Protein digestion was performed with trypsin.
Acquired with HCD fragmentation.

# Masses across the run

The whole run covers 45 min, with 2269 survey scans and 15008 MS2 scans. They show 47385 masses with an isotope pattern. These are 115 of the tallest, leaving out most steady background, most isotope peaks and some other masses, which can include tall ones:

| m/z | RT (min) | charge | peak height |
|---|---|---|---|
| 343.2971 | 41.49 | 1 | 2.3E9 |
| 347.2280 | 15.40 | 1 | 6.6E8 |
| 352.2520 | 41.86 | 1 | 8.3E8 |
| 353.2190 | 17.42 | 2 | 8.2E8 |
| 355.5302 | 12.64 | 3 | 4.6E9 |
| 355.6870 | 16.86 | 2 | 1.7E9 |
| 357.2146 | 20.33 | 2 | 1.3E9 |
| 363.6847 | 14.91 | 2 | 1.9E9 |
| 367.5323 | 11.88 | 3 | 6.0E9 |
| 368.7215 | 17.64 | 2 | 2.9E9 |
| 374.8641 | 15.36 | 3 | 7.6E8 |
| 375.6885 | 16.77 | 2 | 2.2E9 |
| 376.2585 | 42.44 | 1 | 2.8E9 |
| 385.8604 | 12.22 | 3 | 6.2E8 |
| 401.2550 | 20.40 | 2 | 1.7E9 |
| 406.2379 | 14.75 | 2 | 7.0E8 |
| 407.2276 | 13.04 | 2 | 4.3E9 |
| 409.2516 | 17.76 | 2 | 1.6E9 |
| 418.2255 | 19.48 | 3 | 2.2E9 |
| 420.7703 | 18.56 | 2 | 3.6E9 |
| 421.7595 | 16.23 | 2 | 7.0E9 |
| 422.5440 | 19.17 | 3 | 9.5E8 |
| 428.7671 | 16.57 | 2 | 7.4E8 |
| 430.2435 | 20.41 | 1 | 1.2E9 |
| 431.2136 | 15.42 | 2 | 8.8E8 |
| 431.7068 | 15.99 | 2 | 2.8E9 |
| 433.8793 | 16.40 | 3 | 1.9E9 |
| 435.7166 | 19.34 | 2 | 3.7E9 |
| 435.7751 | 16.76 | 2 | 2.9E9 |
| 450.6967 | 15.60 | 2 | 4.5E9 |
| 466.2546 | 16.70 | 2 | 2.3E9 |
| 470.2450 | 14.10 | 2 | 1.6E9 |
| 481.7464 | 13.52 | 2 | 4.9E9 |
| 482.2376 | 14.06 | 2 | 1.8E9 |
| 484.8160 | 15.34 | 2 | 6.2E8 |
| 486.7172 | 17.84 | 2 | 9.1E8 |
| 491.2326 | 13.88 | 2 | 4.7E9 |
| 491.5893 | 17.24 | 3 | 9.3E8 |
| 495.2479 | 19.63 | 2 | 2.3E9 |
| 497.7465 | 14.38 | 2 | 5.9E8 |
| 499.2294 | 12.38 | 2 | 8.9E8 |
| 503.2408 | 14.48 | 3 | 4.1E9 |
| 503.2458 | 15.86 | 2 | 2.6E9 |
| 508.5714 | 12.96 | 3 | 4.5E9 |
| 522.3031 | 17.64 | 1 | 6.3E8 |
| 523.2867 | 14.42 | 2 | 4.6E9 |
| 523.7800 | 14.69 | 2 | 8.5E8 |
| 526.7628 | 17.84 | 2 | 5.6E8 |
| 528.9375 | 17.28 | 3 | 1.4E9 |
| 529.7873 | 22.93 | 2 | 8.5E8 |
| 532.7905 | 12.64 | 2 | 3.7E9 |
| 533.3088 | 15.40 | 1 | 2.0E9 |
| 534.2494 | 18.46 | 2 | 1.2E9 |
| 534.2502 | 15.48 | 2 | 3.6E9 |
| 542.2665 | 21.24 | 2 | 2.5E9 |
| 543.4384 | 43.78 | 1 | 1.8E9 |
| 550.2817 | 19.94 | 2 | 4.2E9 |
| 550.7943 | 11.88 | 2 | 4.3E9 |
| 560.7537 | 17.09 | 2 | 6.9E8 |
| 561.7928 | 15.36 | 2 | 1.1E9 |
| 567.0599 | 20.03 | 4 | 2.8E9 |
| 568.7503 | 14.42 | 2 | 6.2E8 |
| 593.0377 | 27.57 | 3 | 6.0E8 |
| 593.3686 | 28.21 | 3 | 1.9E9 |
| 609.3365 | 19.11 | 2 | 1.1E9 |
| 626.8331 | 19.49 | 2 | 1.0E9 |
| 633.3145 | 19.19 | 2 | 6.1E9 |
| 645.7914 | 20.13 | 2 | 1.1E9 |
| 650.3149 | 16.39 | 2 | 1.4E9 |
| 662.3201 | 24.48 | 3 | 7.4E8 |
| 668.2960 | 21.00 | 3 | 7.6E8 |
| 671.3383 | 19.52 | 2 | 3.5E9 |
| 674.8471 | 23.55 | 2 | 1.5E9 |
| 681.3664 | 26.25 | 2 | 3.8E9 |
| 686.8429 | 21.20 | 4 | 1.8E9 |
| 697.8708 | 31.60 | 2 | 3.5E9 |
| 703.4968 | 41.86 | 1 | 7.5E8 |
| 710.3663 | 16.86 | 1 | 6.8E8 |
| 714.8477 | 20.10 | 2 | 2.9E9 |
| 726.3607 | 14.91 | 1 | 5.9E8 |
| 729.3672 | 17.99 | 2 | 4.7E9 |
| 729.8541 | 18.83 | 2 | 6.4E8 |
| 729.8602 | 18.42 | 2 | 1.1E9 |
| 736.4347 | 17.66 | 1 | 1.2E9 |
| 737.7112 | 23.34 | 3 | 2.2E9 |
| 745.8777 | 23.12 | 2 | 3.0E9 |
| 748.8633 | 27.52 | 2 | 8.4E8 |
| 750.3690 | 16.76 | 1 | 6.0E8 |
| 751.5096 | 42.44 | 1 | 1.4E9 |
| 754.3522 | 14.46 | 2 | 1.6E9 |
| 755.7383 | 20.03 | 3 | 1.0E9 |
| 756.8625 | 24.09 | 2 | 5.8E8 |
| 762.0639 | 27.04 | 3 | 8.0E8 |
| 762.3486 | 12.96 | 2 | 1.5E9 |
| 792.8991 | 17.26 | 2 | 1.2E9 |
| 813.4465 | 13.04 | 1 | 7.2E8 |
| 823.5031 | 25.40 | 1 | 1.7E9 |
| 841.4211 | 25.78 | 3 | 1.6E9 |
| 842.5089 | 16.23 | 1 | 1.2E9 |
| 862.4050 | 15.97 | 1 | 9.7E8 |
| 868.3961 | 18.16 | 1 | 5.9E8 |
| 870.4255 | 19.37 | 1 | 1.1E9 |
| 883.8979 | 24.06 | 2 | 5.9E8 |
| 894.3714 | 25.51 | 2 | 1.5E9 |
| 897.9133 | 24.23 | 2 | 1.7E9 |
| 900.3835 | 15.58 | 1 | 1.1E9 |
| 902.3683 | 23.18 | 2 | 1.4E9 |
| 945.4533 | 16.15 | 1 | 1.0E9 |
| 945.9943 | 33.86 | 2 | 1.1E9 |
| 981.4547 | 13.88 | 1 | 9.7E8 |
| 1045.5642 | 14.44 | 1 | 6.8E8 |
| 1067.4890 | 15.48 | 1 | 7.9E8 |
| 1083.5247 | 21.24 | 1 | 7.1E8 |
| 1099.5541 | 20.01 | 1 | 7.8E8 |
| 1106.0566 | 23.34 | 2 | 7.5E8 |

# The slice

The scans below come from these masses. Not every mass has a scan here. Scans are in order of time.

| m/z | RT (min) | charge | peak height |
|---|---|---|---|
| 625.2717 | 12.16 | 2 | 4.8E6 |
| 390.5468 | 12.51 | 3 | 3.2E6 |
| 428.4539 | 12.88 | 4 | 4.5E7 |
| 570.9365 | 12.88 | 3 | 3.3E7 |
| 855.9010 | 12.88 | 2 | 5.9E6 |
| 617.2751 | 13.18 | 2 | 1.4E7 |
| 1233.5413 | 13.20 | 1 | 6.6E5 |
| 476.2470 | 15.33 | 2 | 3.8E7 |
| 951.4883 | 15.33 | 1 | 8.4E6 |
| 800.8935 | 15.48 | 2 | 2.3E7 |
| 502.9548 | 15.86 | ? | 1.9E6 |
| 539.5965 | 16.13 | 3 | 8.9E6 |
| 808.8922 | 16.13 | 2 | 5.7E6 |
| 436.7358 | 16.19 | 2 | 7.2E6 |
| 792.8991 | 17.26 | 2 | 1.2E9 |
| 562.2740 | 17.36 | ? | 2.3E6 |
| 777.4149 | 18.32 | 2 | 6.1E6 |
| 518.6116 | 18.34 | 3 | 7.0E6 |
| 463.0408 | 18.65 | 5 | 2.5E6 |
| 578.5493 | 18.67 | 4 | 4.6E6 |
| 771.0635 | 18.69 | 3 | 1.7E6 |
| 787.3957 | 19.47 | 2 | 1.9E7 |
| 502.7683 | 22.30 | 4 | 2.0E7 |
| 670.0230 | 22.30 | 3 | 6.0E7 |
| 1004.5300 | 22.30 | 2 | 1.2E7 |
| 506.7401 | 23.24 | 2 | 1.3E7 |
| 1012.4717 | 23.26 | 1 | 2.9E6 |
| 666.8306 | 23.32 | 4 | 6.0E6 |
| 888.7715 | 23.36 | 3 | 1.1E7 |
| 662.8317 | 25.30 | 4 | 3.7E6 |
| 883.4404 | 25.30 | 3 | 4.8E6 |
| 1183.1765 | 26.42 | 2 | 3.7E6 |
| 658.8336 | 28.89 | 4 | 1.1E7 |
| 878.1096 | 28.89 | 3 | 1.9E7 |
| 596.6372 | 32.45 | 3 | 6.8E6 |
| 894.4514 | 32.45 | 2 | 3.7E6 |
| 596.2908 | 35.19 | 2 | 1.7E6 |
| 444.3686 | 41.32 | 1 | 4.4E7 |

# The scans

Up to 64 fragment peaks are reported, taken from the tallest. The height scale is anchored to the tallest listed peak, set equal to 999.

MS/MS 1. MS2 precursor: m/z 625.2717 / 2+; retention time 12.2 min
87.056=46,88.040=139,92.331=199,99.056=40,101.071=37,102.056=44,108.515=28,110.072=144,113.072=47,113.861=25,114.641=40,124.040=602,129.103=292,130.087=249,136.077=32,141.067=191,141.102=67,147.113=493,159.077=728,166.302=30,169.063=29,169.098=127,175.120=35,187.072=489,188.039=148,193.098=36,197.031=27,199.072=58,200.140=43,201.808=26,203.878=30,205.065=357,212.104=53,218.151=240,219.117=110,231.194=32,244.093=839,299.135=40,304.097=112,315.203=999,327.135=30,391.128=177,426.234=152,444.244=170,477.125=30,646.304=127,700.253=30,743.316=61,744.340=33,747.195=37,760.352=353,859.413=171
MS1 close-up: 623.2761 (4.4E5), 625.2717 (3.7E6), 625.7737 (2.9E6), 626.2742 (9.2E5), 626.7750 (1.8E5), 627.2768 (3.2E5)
Best hit: DAGM(+15.99)VNSDEPAK
Probability: 99%
Alternative assignments: n/a
Annotation: immonium N at 87.056; a1 at 88.040; immonium E at 102.056; y1-H2O at 129.103; y1-NH3 at 130.087; int PA-CO at 141.102; y1 at 147.113; a2 at 159.077; b2-H2O at 169.063; int PA at 169.098; b2 at 187.072; y2-H2O at 200.140; int GM(+15.99) at 205.065; y2 at 218.151; b3 at 244.093; y3 at 315.203; b4 at 391.128; y4-H2O at 426.234; y4 at 444.244; y6 at 646.304; y7-NH3 at 743.316; y7 at 760.352; y8 at 859.413

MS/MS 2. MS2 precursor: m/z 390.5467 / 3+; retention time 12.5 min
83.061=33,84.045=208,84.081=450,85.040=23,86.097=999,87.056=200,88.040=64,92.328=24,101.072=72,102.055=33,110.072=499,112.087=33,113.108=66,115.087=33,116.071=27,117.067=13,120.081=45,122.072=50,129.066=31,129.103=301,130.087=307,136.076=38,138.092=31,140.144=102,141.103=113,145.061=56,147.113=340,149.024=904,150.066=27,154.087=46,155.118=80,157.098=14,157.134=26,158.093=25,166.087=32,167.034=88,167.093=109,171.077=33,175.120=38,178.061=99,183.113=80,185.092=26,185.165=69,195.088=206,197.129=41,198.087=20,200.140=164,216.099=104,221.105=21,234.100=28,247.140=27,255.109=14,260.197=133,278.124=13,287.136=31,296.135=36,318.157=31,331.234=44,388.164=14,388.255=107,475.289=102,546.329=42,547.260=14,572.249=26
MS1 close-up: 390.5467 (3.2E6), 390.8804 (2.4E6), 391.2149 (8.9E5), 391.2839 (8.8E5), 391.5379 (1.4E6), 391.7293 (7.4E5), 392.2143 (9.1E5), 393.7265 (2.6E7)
Best hit: NLGHTTASGAIK
Probability: 99%
Alternative assignments: n/a
Annotation: immonium K-NH3 at 84.081; immonium L/I at 86.097; a1 at 87.056; int GA-CO at 101.072; immonium H at 110.072; int SG-CO at 117.067; int GA at 129.066; y1-H2O at 129.103; y1-NH3 at 130.087; int SG at 145.061; y1 at 147.113; int GH-CO at 167.093; int GH at 195.088; int ASG-H2O at 198.087; a2 at 200.140; int ASG at 216.099; y2 at 260.197; int GHT-H2O at 278.124; int ASGA at 287.136; int GHT at 296.135; y3 at 331.234; y4 at 388.255; y5 at 475.289; y6 at 546.329

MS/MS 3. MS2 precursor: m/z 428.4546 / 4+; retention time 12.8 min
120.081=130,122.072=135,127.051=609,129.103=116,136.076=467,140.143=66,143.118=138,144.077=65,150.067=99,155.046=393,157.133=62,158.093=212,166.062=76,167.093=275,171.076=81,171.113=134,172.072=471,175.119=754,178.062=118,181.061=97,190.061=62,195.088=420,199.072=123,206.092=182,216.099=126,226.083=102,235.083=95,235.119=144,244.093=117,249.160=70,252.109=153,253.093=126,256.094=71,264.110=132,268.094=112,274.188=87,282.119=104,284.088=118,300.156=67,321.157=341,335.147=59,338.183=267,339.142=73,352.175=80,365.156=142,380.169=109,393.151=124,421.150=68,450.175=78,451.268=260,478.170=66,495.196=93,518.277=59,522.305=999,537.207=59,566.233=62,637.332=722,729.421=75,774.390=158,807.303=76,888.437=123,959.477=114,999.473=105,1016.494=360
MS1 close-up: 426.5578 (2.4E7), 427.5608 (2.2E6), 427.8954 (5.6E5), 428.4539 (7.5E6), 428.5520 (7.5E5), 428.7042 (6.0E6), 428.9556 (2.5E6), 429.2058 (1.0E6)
Best hit: LGNESGHGANHDALYR
Probability: 99%
Alternative assignments: n/a
Annotation: immonium Y at 136.076; a2 at 143.118; int GN-CO at 144.077; y1-NH3 at 158.093; int GH-CO at 167.093; b2 at 171.113; int GN at 172.072; y1 at 175.119; int GH at 195.088; int NE-CO at 216.099; int NE-H2O at 226.083; int NE at 244.093; int NH at 252.109; int HD at 253.093; int SGH-H2O at 264.110; int SGH at 282.119; int DAL at 300.156; y2-NH3 at 321.157; y2 at 338.183; int SGHG at 339.142; int HGAN at 380.169; y3 at 451.268; y4 at 522.305; y5 at 637.332; y6 at 774.390; y7 at 888.437; y8 at 959.477; y9-NH3 at 999.473; y9 at 1016.494

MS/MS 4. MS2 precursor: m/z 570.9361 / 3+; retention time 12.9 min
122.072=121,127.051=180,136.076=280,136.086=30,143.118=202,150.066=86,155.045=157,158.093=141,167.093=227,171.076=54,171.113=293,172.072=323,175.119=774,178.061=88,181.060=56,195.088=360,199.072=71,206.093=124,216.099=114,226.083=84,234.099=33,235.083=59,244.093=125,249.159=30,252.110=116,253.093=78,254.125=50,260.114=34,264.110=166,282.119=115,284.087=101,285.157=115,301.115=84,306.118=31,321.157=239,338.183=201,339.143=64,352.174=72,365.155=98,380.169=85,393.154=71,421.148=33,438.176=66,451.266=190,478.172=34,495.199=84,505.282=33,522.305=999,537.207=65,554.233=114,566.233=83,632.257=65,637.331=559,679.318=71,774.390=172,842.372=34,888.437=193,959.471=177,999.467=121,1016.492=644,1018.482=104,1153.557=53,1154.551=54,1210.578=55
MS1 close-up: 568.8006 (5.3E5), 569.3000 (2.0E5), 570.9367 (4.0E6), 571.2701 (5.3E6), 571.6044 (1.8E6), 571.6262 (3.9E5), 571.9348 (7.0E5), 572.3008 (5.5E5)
The same neutral mass as scan 3, in a different charge state and at about the same time. Shared peaks include scan 3's y2, y3, y4, y5, y6, y7, y8 and y9.
Best hit: LGNESGHGANHDALYR
Probability: 99%
Alternative assignments: n/a
Annotation: immonium Y at 136.076; a2 at 143.118; y1-NH3 at 158.093; int GH-CO at 167.093; b2 at 171.113; int GN at 172.072; y1 at 175.119; int GH at 195.088; int NE-CO at 216.099; int NE-H2O at 226.083; int NE at 244.093; int NH at 252.110; int HD at 253.093; int SGH-H2O at 264.110; int SGH at 282.119; b3 at 285.157; int GNE at 301.115; y2-NH3 at 321.157; y2 at 338.183; int SGHG at 339.143; int HGAN at 380.169; int ANHD at 438.176; y3 at 451.266; y4-NH3 at 505.282; y4 at 522.305; y5 at 637.331; y6 at 774.390; y7 at 888.437; y8 at 959.471; y9-NH3 at 999.467; y9 at 1016.492; y10 at 1153.557; y10 iso1 at 1154.551; y11 at 1210.578

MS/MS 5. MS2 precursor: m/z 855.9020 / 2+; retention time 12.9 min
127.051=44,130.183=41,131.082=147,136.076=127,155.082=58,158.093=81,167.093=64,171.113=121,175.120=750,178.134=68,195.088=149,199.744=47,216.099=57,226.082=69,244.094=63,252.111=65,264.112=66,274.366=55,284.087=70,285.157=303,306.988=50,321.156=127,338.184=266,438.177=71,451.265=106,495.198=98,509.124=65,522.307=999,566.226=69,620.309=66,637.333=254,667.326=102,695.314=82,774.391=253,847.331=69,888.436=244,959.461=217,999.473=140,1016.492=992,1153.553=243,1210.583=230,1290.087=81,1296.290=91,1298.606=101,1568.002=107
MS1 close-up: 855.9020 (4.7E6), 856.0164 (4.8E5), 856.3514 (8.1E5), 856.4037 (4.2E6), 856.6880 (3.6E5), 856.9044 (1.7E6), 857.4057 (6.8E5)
Same neutral mass as scan 3, in a different charge state and at about the same time. Shared peaks include scan 3's y1, y2, y3, y4, y5, y6, y7 and y9.
Best hit: LGNESGHGANHDALYR
Probability: 99%
Alternative assignments: n/a
Annotation: immonium Y at 136.076; y1-NH3 at 158.093; int GH-CO at 167.093; b2 at 171.113; y1 at 175.120; int GH at 195.088; int NE-CO at 216.099; int NE-H2O at 226.082; int NE at 244.094; int NH at 252.111; b3 at 285.157; y2-NH3 at 321.156; y2 at 338.184; int ANHD at 438.177; y3 at 451.265; y4 at 522.307; y5-NH3 at 620.309; y5 at 637.333; b7 at 695.314; y6 at 774.391; y7 at 888.436; y9-NH3 at 999.473; y9 at 1016.492; y10 at 1153.553; y11 at 1210.583

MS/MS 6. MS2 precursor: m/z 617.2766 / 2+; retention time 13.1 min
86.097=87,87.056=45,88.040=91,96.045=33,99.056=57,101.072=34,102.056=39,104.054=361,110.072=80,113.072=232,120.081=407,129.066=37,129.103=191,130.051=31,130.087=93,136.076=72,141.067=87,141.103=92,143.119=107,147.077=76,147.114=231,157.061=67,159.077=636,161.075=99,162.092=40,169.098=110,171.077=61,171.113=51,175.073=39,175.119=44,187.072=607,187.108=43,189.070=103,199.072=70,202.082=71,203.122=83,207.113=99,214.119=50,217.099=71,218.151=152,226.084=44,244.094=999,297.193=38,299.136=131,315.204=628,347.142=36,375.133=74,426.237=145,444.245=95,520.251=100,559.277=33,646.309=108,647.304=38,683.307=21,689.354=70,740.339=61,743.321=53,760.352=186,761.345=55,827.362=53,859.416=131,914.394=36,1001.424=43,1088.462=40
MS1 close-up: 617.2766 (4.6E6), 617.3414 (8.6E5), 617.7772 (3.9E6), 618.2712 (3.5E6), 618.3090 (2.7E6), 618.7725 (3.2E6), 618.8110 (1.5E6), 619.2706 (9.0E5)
Compared with scan 1, the neutral mass is about 15.99 Da lighter. The peaks in common include scan 1's b3, y1, y2, y3, y4, y6, y7 and y8. Shifted by that mass: that scan's b4 to 375.133.
Best hit: DAGMVNSDEPAK
Probability: 99%
Alternative assignments: n/a
Annotation: immonium N at 87.056; a1 at 88.040; int AG-CO at 101.072; immonium E at 102.056; immonium M at 104.054; int AG at 129.066; y1-H2O at 129.103; y1-NH3 at 130.087; int PA-CO at 141.103; y1 at 147.114; a2 at 159.077; int GM-CO at 161.075; int PA at 169.098; b2 at 187.072; int GM at 189.070; int NS at 202.082; int VN at 214.119; y2 at 218.151; b3-H2O at 226.084; b3 at 244.094; y3-H2O at 297.193; y3 at 315.204; a4 at 347.142; b4 at 375.133; y4-H2O at 426.237; y4 at 444.245; y5 at 559.277; y6 at 646.309; y7-NH3 at 743.321; y7 at 760.352; y8 at 859.416
Likely also present: FSSSSGYGGGSSR, charge 2, m/z 618.27; its peaks: y1 at 175.119; y6 at 520.251; y8 at 740.339; y9 at 827.362; y10 at 914.394; y12 at 1088.462

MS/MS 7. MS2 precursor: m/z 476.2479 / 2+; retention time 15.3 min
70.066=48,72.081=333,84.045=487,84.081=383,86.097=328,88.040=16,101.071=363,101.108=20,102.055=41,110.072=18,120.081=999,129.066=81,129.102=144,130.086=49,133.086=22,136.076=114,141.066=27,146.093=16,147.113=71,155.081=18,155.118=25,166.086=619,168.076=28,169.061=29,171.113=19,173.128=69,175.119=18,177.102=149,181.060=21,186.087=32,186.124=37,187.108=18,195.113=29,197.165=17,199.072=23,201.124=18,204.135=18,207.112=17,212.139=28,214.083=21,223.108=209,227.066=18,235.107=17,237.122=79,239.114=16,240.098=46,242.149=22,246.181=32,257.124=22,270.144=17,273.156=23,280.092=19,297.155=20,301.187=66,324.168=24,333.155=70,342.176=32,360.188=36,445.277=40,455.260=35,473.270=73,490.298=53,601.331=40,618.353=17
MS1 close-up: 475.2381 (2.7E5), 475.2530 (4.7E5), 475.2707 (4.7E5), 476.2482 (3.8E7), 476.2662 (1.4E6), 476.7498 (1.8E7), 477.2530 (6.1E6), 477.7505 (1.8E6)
Best hit: KGSSLQQGF
Probability: 99%
Alternative assignments: n/a
Annotation: immonium Q-NH3 at 84.045; immonium K-NH3 at 84.081; immonium L/I at 86.097; immonium Q at 101.071; a1 at 101.108; immonium F at 120.081; y1 at 166.086; int SL-CO at 173.128; int QG at 186.087; b2 at 186.124; int SL at 201.124; y2 at 223.108; int LQ at 242.149; int QQ at 257.124; b3 at 273.156; y3-H2O at 333.155; b4-H2O at 342.176; b4 at 360.188; a5 at 445.277; b5-H2O at 455.260; b5 at 473.270; b6 at 601.331

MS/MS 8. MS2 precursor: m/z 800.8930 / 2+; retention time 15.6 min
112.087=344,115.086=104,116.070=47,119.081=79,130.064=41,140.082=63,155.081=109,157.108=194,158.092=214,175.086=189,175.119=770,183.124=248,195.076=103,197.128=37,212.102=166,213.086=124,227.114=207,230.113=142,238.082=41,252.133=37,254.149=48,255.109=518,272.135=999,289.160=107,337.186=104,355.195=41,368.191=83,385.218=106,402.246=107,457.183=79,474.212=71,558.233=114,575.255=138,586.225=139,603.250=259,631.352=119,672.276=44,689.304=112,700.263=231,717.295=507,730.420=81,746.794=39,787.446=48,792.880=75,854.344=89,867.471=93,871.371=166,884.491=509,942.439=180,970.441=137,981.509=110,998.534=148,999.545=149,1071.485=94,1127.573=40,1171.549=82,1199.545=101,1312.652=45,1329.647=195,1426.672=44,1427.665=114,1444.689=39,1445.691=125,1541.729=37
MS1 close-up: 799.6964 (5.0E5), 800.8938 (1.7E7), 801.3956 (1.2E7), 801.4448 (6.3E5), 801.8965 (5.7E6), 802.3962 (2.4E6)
Best hit: RDW(+15.99)ENPGVTQLNR
Probability: 90%
Alternative assignments: n/a
Annotation: immonium R-NH3 at 112.087; int PG at 155.081; y1-H2O at 157.108; y1-NH3 at 158.092; y1 at 175.119; int NP at 212.102; int TQ at 230.113; int PGV at 254.149; b2-NH3 at 255.109; b2 at 272.135; y2 at 289.160; int PGVT at 355.195; int NPGV at 368.191; y3-NH3 at 385.218; y3 at 402.246; b3-NH3 at 457.183; b3 at 474.212; a4 at 575.255; b4-NH3 at 586.225; b4 at 603.250; y5 at 631.352; a5 at 689.304; b5-NH3 at 700.263; b5 at 717.295; y6 at 730.420; y7 at 787.446; b7-NH3 at 854.344; y8-NH3 at 867.471; b7 at 871.371; y8 at 884.491; a8 at 942.439; b8 at 970.441; y9-NH3 at 981.509; y9 at 998.534; y9 iso1 at 999.545; b9 at 1071.485; y10 at 1127.573; a10 at 1171.549; b10 at 1199.545; y11 at 1329.647; b12 at 1426.672; y12-NH3 at 1427.665; y12 at 1444.689

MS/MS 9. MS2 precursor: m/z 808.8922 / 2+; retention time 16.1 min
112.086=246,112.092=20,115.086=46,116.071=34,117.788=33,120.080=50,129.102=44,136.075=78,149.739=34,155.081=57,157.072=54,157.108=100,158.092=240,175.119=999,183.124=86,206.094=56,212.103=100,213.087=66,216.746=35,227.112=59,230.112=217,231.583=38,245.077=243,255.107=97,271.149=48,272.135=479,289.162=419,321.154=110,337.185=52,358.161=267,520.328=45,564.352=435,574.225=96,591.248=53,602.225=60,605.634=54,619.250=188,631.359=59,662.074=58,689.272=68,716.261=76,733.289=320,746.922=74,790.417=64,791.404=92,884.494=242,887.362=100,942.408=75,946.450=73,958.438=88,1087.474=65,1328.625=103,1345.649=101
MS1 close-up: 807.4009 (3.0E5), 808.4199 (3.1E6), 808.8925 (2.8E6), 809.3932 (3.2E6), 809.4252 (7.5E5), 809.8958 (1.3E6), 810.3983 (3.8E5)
Against scan 8, the neutral mass is about 16.00 Da heavier. The peaks in common include scan 8's b2, y1, y2 and y8. Moved by the same mass: scan 8's b4 to 619.250, b5 to 733.289, b7 to 887.362, b9 to 1087.474, y11 to 1345.649.
Best hit: RDW(+31.99)ENPGVTQLNR
Probability: 90%
Alternative assignments: n/a
Annotation: immonium R-NH3 at 112.086; int PG at 155.081; y1-H2O at 157.108; y1-NH3 at 158.092; y1 at 175.119; int NP at 212.103; int TQ at 230.112; b2-NH3 at 255.107; y2-H2O at 271.149; b2 at 272.135; y2 at 289.162; a4 at 591.248; b4-NH3 at 602.225; b4 at 619.250; b5-NH3 at 716.261; b5 at 733.289; y8 at 884.494; b7 at 887.362; b9 at 1087.474; b11 at 1328.625; y11 at 1345.649

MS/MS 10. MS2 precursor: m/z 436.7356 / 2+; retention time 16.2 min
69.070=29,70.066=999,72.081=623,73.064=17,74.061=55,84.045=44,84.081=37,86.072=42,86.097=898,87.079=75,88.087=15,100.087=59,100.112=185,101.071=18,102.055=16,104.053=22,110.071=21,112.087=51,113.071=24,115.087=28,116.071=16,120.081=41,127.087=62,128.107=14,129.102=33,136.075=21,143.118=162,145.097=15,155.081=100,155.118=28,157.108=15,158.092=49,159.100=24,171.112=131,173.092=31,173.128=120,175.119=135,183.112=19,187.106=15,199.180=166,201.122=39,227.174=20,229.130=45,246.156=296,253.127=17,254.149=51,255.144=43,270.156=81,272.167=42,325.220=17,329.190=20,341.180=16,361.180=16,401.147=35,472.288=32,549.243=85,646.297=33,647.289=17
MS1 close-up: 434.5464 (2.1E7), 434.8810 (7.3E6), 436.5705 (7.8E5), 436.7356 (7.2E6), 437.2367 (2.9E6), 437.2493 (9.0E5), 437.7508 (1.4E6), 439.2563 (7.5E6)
Best hit: ILPGMDAR
Probability: 65%
Alternative assignments: n/a
Annotation: immonium P at 70.066; immonium L/I at 86.097; immonium M at 104.053; immonium R-NH3 at 112.087; int PG-CO at 127.087; int PG at 155.081; y1-H2O at 157.108; y1-NH3 at 158.092; y1 at 175.119; a2 at 199.180; b2 at 227.174; y2-NH3 at 229.130; y2 at 246.156; y3 at 361.180; int PGMD at 401.147; y5 at 549.243; y6 at 646.297

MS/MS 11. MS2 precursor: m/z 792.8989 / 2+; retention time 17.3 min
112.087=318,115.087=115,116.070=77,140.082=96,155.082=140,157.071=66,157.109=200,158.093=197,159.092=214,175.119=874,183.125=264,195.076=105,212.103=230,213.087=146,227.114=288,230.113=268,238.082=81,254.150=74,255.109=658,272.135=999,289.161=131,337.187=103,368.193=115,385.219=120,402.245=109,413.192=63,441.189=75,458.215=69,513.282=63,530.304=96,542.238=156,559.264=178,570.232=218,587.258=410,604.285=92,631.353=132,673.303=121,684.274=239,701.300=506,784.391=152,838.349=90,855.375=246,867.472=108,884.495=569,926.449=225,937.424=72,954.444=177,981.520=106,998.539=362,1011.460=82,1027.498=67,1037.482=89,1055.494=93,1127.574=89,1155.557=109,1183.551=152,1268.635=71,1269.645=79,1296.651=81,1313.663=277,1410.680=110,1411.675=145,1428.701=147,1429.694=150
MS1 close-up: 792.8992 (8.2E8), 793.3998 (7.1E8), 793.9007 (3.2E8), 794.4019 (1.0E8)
Relative to scan 8, this peptide measures about 15.99 Da lighter. The peaks in common include scan 8's b2, y1, y2, y3, y5, y8, y9 and y10. Shifted by that mass: that scan's b3 to 458.215, b4 to 587.258, b5 to 701.300, b7 to 855.375, b8 to 954.444.
Best hit: RDWENPGVTQLNR
Probability: 99%
Alternative assignments: n/a
Annotation: immonium R-NH3 at 112.087; int PG at 155.082; y1-H2O at 157.109; y1-NH3 at 158.093; immonium W at 159.092; y1 at 175.119; int NP at 212.103; int TQ at 230.113; int PGV at 254.150; b2-NH3 at 255.109; b2 at 272.135; y2 at 289.161; int NPGV at 368.193; y3-NH3 at 385.219; y3 at 402.245; b3-NH3 at 441.189; b3 at 458.215; y4-NH3 at 513.282; y4 at 530.304; a4 at 559.264; b4-NH3 at 570.232; b4 at 587.258; y5 at 631.353; a5 at 673.303; b5-NH3 at 684.274; b5 at 701.300; prec-NH3^2 at 784.391; b7-NH3 at 838.349; b7 at 855.375; y8-NH3 at 867.472; y8 at 884.495; a8 at 926.449; b8-NH3 at 937.424; b8 at 954.444; y9-NH3 at 981.520; y9 at 998.539; a9 at 1027.498; b9-H2O at 1037.482; b9 at 1055.494; y10 at 1127.574; a10 at 1155.557; b10 at 1183.551; y11 at 1313.663; b12 at 1410.680; b12 iso1 at 1411.675; y12 at 1428.701; y12 iso1 at 1429.694

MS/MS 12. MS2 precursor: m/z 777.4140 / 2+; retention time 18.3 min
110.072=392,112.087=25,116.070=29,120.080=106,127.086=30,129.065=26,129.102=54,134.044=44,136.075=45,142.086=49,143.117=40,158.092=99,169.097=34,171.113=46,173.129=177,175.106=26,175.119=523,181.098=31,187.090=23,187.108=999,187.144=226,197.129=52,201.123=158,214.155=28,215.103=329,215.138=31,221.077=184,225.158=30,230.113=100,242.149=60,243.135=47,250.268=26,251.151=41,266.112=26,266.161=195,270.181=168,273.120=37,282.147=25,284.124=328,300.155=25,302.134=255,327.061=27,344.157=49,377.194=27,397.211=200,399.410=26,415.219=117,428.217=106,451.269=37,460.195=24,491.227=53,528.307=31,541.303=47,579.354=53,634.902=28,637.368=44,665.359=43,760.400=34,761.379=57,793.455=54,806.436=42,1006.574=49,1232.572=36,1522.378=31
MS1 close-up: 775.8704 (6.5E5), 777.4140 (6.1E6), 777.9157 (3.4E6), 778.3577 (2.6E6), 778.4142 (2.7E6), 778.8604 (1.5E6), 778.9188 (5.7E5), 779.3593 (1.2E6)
Best hit: DVSLLHKPTTQISD
Probability: 99%
Alternative assignments: n/a
Annotation: immonium H at 110.072; y1 at 134.044; int SL-CO at 173.129; a2 at 187.108; int SL at 201.123; int QI-CO at 214.155; b2 at 215.103; y2 at 221.077; int TQ at 230.113; int QI at 242.149; int LH at 251.151; int HK at 266.161; int PTT-H2O at 282.147; b3-H2O at 284.124; int PTT at 300.155; b3 at 302.134; b4-H2O at 397.211; b4 at 415.219; int PTTQ at 428.217; int SLLH at 451.269; b5 at 528.307; a6 at 637.368; b6 at 665.359; y7 at 761.379; b7 at 793.455

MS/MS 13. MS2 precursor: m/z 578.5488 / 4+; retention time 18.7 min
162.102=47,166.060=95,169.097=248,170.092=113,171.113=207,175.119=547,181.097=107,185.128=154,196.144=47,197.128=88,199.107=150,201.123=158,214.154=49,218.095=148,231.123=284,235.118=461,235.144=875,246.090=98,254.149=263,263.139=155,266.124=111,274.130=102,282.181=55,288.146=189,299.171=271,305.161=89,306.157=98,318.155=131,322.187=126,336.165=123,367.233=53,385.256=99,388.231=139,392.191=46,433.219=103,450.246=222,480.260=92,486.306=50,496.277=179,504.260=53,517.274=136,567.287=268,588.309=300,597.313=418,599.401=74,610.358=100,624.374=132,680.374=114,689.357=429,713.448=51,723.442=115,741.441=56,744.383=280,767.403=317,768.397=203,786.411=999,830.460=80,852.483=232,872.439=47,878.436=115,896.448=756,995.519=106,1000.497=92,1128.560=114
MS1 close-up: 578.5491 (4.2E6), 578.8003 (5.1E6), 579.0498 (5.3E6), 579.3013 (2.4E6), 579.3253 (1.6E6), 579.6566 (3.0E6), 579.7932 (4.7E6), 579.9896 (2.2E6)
Best hit: TPHPALTEAKHQQQFFQFR
Probability: 99%
Alternative assignments: n/a
Annotation: a2 at 171.113; y1 at 175.119; b2-H2O at 181.097; b2 at 199.107; int PAL at 282.181; y2-NH3 at 305.161; int HPA at 306.157; b3-H2O at 318.155; y2 at 322.187; b3 at 336.165; b4 at 433.219; y3 at 450.246; b5 at 504.260; y4 at 597.313; y5 at 744.383; y6 at 872.439; y7 at 1000.497; y8 at 1128.560

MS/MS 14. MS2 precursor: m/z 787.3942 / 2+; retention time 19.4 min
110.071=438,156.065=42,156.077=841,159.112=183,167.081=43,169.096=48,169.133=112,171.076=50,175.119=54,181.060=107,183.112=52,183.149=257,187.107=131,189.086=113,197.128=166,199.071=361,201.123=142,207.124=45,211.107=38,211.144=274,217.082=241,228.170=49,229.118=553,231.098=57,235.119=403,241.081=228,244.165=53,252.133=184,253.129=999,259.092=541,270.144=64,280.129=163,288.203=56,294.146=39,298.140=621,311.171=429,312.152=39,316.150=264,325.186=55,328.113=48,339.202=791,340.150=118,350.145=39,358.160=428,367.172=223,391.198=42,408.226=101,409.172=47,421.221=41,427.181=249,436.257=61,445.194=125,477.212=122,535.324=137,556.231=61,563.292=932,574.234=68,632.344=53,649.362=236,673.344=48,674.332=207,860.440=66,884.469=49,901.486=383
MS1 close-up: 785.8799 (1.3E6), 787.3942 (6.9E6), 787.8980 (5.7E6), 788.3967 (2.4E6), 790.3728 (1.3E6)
Best hit: ESVEEVPLQPVNPH
Probability: 99%
Alternative assignments: n/a
Annotation: immonium H at 110.071; y1 at 156.077; int SV-CO at 159.112; int SV-H2O at 169.096; int VP-CO at 169.133; int PL-CO at 183.149; int SV at 187.107; a2 at 189.086; int VP at 197.128; b2-H2O at 199.071; int VE-CO at 201.123; int VE-H2O at 211.107; int PL at 211.144; b2 at 217.082; int VE at 229.118; int EE-CO at 231.098; y2-H2O at 235.119; int EE-H2O at 241.081; y2 at 253.129; int EE at 259.092; b3-H2O at 298.140; int PVN at 311.171; b3 at 316.150; int QPV at 325.186; int PLQ at 339.202; int VEE-H2O at 340.150; y3-NH3 at 350.145; int VEE at 358.160; y3 at 367.172; int PVNP at 408.226; b4-H2O at 427.181; int PLQP at 436.257; b4 at 445.194; int PLQPV at 535.324; y5 at 563.292; b5 at 574.234; int PLQPVN at 649.362; y8-NH3 at 884.469; y8 at 901.486

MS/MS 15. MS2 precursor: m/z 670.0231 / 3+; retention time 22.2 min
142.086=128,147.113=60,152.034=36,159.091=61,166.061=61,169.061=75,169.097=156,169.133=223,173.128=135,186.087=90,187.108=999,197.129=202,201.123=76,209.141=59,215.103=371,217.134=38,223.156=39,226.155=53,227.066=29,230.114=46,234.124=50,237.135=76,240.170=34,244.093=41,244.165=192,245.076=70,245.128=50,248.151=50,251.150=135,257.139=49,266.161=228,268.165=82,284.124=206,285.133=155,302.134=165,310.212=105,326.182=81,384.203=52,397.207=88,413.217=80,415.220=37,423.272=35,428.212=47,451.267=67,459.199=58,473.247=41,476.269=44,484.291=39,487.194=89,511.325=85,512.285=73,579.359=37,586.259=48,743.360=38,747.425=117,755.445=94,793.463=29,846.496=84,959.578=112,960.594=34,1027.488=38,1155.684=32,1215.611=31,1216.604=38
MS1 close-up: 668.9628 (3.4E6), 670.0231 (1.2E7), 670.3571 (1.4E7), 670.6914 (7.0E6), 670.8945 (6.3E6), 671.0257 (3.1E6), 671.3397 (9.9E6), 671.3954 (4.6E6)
Against scan 12, this peptide measures about 454.23 Da heavier. Shared peaks include scan 12's b2, b3, b4 and b7. Moved by the same mass: that scan's y7 to 1215.611 (y11 here).
Best hit: DVSLLHKPTTQISDFHVA
Probability: 85%
Alternative assignments: n/a
Annotation: a2 at 187.108; b2 at 215.103; b3-H2O at 284.124; b3 at 302.134; y3 at 326.182; int FHV at 384.203; b4-H2O at 397.207; b4 at 415.220; int PTTQ at 428.212; int SLLH at 451.267; y4 at 473.247; int SDFH at 487.194; b7 at 793.463; y11 at 1215.611; y11 iso1 at 1216.604

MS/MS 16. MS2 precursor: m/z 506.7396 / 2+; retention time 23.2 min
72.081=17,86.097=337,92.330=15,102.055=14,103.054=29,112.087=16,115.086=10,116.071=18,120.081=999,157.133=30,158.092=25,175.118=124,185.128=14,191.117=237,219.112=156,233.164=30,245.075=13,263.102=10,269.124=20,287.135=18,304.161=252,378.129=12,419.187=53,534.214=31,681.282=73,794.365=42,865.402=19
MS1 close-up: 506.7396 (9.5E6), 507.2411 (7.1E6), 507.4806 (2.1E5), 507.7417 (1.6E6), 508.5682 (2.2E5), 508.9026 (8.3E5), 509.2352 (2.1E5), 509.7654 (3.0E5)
Best hit: FALFDDER
Probability: 99%
Alternative assignments: n/a
Annotation: immonium L/I at 86.097; immonium E at 102.055; immonium R-NH3 at 112.087; immonium F at 120.081; int AL-CO at 157.133; y1-NH3 at 158.092; y1 at 175.118; int AL at 185.128; a2 at 191.117; b2 at 219.112; int DE at 245.075; int FD at 263.102; y2-NH3 at 287.135; y2 at 304.161; int FDD at 378.129; y3 at 419.187; y4 at 534.214; y5 at 681.282; y6 at 794.365; y7 at 865.402

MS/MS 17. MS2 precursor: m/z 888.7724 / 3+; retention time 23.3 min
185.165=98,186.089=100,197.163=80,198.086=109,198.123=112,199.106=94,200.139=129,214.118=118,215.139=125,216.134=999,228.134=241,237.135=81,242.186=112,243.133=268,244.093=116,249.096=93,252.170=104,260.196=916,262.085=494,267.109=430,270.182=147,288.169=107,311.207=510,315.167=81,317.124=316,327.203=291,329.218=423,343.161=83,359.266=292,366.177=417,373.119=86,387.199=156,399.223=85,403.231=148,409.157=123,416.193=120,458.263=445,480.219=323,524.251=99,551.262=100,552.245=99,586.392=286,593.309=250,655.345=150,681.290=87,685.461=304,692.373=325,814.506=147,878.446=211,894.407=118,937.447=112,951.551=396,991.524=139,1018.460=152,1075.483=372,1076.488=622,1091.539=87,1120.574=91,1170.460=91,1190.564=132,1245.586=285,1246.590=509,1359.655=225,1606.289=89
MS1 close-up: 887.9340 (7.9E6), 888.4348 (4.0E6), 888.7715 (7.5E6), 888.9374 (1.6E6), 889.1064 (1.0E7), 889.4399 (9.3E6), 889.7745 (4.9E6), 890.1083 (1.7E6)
Best hit: SKLENM(+15.99)FANM(+15.99)TEGEVHEVNIVLK
Probability: 90%
Alternative assignments: n/a
Annotation: b2-H2O at 198.123; b2-NH3 at 199.106; b2 at 216.134; y2-H2O at 242.186; y2 at 260.196; b3-H2O at 311.207; int VNI at 327.203; b3 at 329.218; int EVN at 343.161; y3 at 359.266; int EVH at 366.177; int NM(+15.99)F at 409.157; b4 at 458.263; int HEVN at 480.219; y5 at 586.392; b6-CH4SO at 655.345; y6 at 685.461; y7 at 814.506; b8 at 937.447; y8 at 951.551

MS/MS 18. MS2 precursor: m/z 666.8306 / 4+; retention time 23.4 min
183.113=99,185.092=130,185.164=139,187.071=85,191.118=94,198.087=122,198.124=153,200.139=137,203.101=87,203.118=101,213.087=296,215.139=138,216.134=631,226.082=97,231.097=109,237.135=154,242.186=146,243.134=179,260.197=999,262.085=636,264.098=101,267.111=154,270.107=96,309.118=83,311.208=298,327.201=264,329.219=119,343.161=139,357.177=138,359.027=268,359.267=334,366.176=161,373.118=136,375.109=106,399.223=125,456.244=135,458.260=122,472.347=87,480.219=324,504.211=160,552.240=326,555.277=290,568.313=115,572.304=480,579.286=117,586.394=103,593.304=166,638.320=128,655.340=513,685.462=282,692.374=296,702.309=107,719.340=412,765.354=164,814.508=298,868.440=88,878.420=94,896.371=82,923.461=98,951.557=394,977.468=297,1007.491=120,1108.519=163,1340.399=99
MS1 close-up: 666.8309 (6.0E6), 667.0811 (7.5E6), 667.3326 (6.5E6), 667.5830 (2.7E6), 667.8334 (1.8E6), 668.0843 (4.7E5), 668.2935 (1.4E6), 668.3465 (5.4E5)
The same neutral mass as scan 17, at another charge and at about the same time. Recurring here: scan 17's b3, b4, y2, y3, y5, y6, y7 and y8.
Best hit: SKLENM(+15.99)FANM(+15.99)TEGEVHEVNIVLK
Probability: 99%
Alternative assignments: n/a
Annotation: b2-H2O at 198.124; b2 at 216.134; y2-H2O at 242.186; y2 at 260.197; b3-H2O at 311.208; int VNI at 327.201; b3 at 329.219; int EVN at 343.161; int LEN at 357.177; y3 at 359.267; int EVH at 366.176; int EVNI at 456.244; b4 at 458.260; y4 at 472.347; int HEVN at 480.219; int LENM(+15.99) at 504.211; b5-NH3 at 555.277; b5 at 572.304; y5 at 586.394; b6-CH4SO at 655.340; y6 at 685.462; b6-NH3 at 702.309; b6 at 719.340; y7 at 814.508; y8 at 951.557

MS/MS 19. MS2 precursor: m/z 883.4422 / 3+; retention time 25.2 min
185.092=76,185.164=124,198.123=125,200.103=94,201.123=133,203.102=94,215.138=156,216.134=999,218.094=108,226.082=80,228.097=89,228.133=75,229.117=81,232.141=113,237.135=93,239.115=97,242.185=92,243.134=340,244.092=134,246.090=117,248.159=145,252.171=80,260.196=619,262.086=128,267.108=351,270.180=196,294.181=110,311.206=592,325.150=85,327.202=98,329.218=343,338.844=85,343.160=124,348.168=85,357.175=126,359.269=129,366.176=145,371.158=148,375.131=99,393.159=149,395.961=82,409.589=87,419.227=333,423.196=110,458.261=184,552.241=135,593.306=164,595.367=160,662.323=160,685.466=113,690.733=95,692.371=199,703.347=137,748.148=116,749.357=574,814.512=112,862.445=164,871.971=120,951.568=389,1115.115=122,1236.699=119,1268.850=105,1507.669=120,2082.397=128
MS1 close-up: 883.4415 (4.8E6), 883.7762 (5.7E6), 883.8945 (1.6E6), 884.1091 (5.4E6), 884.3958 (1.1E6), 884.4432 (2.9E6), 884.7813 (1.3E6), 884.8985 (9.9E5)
Compared with scan 18, this peptide measures about 15.99 Da lighter. The peaks in common include scan 18's b2, b3, b4, y2, y3, y6, y7 and y8. Shifted by that mass: that scan's b6 to 703.347.
Best hit: SKLENMFANM(+15.99)TEGEVHEVNIVLK
Probability: 85%
Alternative assignments: n/a
Annotation: b2-H2O at 198.123; b2 at 216.134; y2-H2O at 242.185; y2 at 260.196; b3-H2O at 311.206; int EVN-H2O at 325.150; int VNI at 327.202; b3 at 329.218; int EVN at 343.160; int EVH-H2O at 348.168; int LEN at 357.175; y3 at 359.269; int EVH at 366.176; int NMF at 393.159; b4 at 458.261; y6 at 685.466; b6 at 703.347; y7 at 814.512; y8 at 951.568; y11 at 1236.699

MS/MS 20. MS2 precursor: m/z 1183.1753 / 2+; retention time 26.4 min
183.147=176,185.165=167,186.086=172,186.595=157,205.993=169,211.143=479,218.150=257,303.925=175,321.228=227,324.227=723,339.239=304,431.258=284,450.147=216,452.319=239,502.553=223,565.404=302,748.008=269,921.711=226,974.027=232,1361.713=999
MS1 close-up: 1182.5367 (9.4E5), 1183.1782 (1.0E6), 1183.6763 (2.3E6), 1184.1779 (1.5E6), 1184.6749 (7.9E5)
Best hit: KPLIISGTNAGSLEVIQAAANVAK
Probability: 30%
Alternative assignments: KPLIISGTNAGSIEVIQAAANVAK 30%
Annotation (best match): y2 at 218.150; b3-H2O at 321.228; int PLI at 324.227; b3 at 339.239; y4 at 431.258; b4 at 452.319; b5 at 565.404

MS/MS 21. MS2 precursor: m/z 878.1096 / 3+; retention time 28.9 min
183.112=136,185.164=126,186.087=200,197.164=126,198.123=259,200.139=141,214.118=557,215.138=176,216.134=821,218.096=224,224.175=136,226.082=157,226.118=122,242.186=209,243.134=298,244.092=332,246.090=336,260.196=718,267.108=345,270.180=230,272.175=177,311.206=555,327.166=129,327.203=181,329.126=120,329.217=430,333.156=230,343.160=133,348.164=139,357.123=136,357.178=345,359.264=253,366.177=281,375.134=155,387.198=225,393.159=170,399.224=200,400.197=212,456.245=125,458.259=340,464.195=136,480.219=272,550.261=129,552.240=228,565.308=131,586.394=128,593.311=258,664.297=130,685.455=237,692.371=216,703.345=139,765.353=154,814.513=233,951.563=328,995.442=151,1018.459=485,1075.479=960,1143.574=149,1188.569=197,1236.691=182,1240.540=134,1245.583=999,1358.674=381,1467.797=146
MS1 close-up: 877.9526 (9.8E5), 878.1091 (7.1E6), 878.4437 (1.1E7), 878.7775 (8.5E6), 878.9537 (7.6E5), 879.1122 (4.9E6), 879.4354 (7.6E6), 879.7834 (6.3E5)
Compared with scan 19, this peptide measures about 16.00 Da lighter. Recurring here: that scan's b3, b4, b6, y2, y3, y6, y8 and y11.
Best hit: SKLENMFANMTEGEVHEVNIVLK
Probability: 99%
Alternative assignments: n/a
Annotation: b2-H2O at 198.123; b2 at 216.134; y2-H2O at 242.186; y2 at 260.196; b3-H2O at 311.206; int VNI at 327.203; b3 at 329.217; int FAN at 333.156; int EVN at 343.160; int EVH-H2O at 348.164; int ENM-H2O at 357.123; int LEN at 357.178; y3 at 359.264; int EVH at 366.177; int ENM at 375.134; int NMF at 393.159; int EVNI at 456.245; b4 at 458.259; int NMFA at 464.195; int HEVN at 480.219; y5 at 586.394; y6 at 685.455; b6 at 703.345; y8 at 951.563; b9-NH3 at 1018.459; y11 at 1236.691

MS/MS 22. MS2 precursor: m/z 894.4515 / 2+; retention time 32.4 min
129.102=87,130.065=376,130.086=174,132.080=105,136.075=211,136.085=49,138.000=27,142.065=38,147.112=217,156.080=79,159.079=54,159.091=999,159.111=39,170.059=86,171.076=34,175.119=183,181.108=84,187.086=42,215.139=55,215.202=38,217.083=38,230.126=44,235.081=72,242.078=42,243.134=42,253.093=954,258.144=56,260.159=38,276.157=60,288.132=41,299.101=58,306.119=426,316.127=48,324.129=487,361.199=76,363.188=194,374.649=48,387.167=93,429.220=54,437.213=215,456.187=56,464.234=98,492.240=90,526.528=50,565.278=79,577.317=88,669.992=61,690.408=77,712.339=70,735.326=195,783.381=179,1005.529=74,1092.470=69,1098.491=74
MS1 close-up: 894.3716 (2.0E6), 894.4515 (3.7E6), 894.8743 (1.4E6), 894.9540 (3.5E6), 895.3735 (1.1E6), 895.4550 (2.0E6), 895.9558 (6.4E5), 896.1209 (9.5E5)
Best hit: HDAIQFAWELLTSEK
Probability: 99%
Alternative assignments: n/a
Annotation: y1-H2O at 129.102; y1-NH3 at 130.086; y1 at 147.112; immonium W at 159.091; int LT at 215.139; int SE at 217.083; b2-H2O at 235.081; int EL at 243.134; b2 at 253.093; y2-H2O at 258.144; y2 at 276.157; int WE-CO at 288.132; b3-H2O at 306.119; int WE at 316.127; b3 at 324.129; y3 at 363.188; int AWE at 387.167; b4 at 437.213; y4 at 464.234; b5 at 565.278; y5 at 577.317; y6 at 690.408; b6 at 712.339; b7 at 783.381; y8 at 1005.529; b9 at 1098.491

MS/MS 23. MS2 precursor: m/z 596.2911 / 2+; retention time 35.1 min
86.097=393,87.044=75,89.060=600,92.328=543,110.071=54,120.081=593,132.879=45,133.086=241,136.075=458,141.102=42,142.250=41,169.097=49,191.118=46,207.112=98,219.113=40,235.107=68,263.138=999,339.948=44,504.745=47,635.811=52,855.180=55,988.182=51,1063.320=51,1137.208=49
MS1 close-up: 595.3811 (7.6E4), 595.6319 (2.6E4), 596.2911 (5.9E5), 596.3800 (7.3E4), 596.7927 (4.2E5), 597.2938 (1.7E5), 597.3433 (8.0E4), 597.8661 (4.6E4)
Best hit: YAFSEIFAPF
Probability: 35%
Alternative assignments: n/a
Annotation: immonium L/I at 86.097; immonium F at 120.081; immonium Y at 136.075; int AP-CO at 141.102; int AP at 169.097; int AF-CO at 191.118; a2 at 207.112; int AF at 219.113; b2 at 235.107; y2 at 263.138

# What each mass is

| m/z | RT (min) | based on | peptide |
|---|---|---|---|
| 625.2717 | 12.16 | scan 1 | DAGM(+15.99)VNSDEPAK |
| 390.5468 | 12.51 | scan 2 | NLGHTTASGAIK |
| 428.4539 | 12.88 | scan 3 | LGNESGHGANHDALYR |
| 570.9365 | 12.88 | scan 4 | LGNESGHGANHDALYR |
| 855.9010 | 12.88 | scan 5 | LGNESGHGANHDALYR |
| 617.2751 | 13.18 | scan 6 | DAGMVNSDEPAK |
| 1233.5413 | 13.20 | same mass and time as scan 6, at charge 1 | DAGMVNSDEPAK |
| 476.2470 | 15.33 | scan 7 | KGSSLQQGF |
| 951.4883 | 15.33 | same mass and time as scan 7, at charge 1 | KGSSLQQGF |
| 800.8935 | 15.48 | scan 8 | RDW(+15.99)ENPGVTQLNR |
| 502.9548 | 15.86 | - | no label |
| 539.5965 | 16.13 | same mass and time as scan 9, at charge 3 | RDW(+31.99)ENPGVTQLNR |
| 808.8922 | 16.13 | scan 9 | RDW(+31.99)ENPGVTQLNR |
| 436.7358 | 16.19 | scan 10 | ILPGMDAR (uncertain) |
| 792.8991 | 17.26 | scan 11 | RDWENPGVTQLNR |
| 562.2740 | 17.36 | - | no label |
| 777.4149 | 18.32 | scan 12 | DVSLLHKPTTQISD |
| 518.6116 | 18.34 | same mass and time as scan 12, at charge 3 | DVSLLHKPTTQISD |
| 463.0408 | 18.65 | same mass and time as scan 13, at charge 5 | TPHPALTEAKHQQQFFQFR |
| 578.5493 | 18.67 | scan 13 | TPHPALTEAKHQQQFFQFR |
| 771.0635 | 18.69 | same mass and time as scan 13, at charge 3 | TPHPALTEAKHQQQFFQFR |
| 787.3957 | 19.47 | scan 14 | ESVEEVPLQPVNPH |
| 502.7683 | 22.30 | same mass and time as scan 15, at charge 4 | DVSLLHKPTTQISDFHVA |
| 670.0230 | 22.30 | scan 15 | DVSLLHKPTTQISDFHVA |
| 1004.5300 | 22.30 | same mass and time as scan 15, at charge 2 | DVSLLHKPTTQISDFHVA |
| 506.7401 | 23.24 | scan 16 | FALFDDER |
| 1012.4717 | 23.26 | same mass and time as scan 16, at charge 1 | FALFDDER |
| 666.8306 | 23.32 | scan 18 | SKLENM(+15.99)FANM(+15.99)TEGEVHEVNIVLK |
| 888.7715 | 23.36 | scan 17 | SKLENM(+15.99)FANM(+15.99)TEGEVHEVNIVLK |
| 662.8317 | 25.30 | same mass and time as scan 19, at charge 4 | SKLENMFANM(+15.99)TEGEVHEVNIVLK |
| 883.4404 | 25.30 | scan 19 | SKLENMFANM(+15.99)TEGEVHEVNIVLK |
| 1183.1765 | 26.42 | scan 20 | KPLIISGTNAGSLEVIQAAANVAK (only a guess) |
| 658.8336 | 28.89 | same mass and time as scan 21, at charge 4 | SKLENMFANMTEGEVHEVNIVLK |
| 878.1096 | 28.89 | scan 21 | SKLENMFANMTEGEVHEVNIVLK |
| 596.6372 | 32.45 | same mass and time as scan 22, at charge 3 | HDAIQFAWELLTSEK |
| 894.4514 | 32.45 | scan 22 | HDAIQFAWELLTSEK |
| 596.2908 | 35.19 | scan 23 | YAFSEIFAPF (only a guess) |
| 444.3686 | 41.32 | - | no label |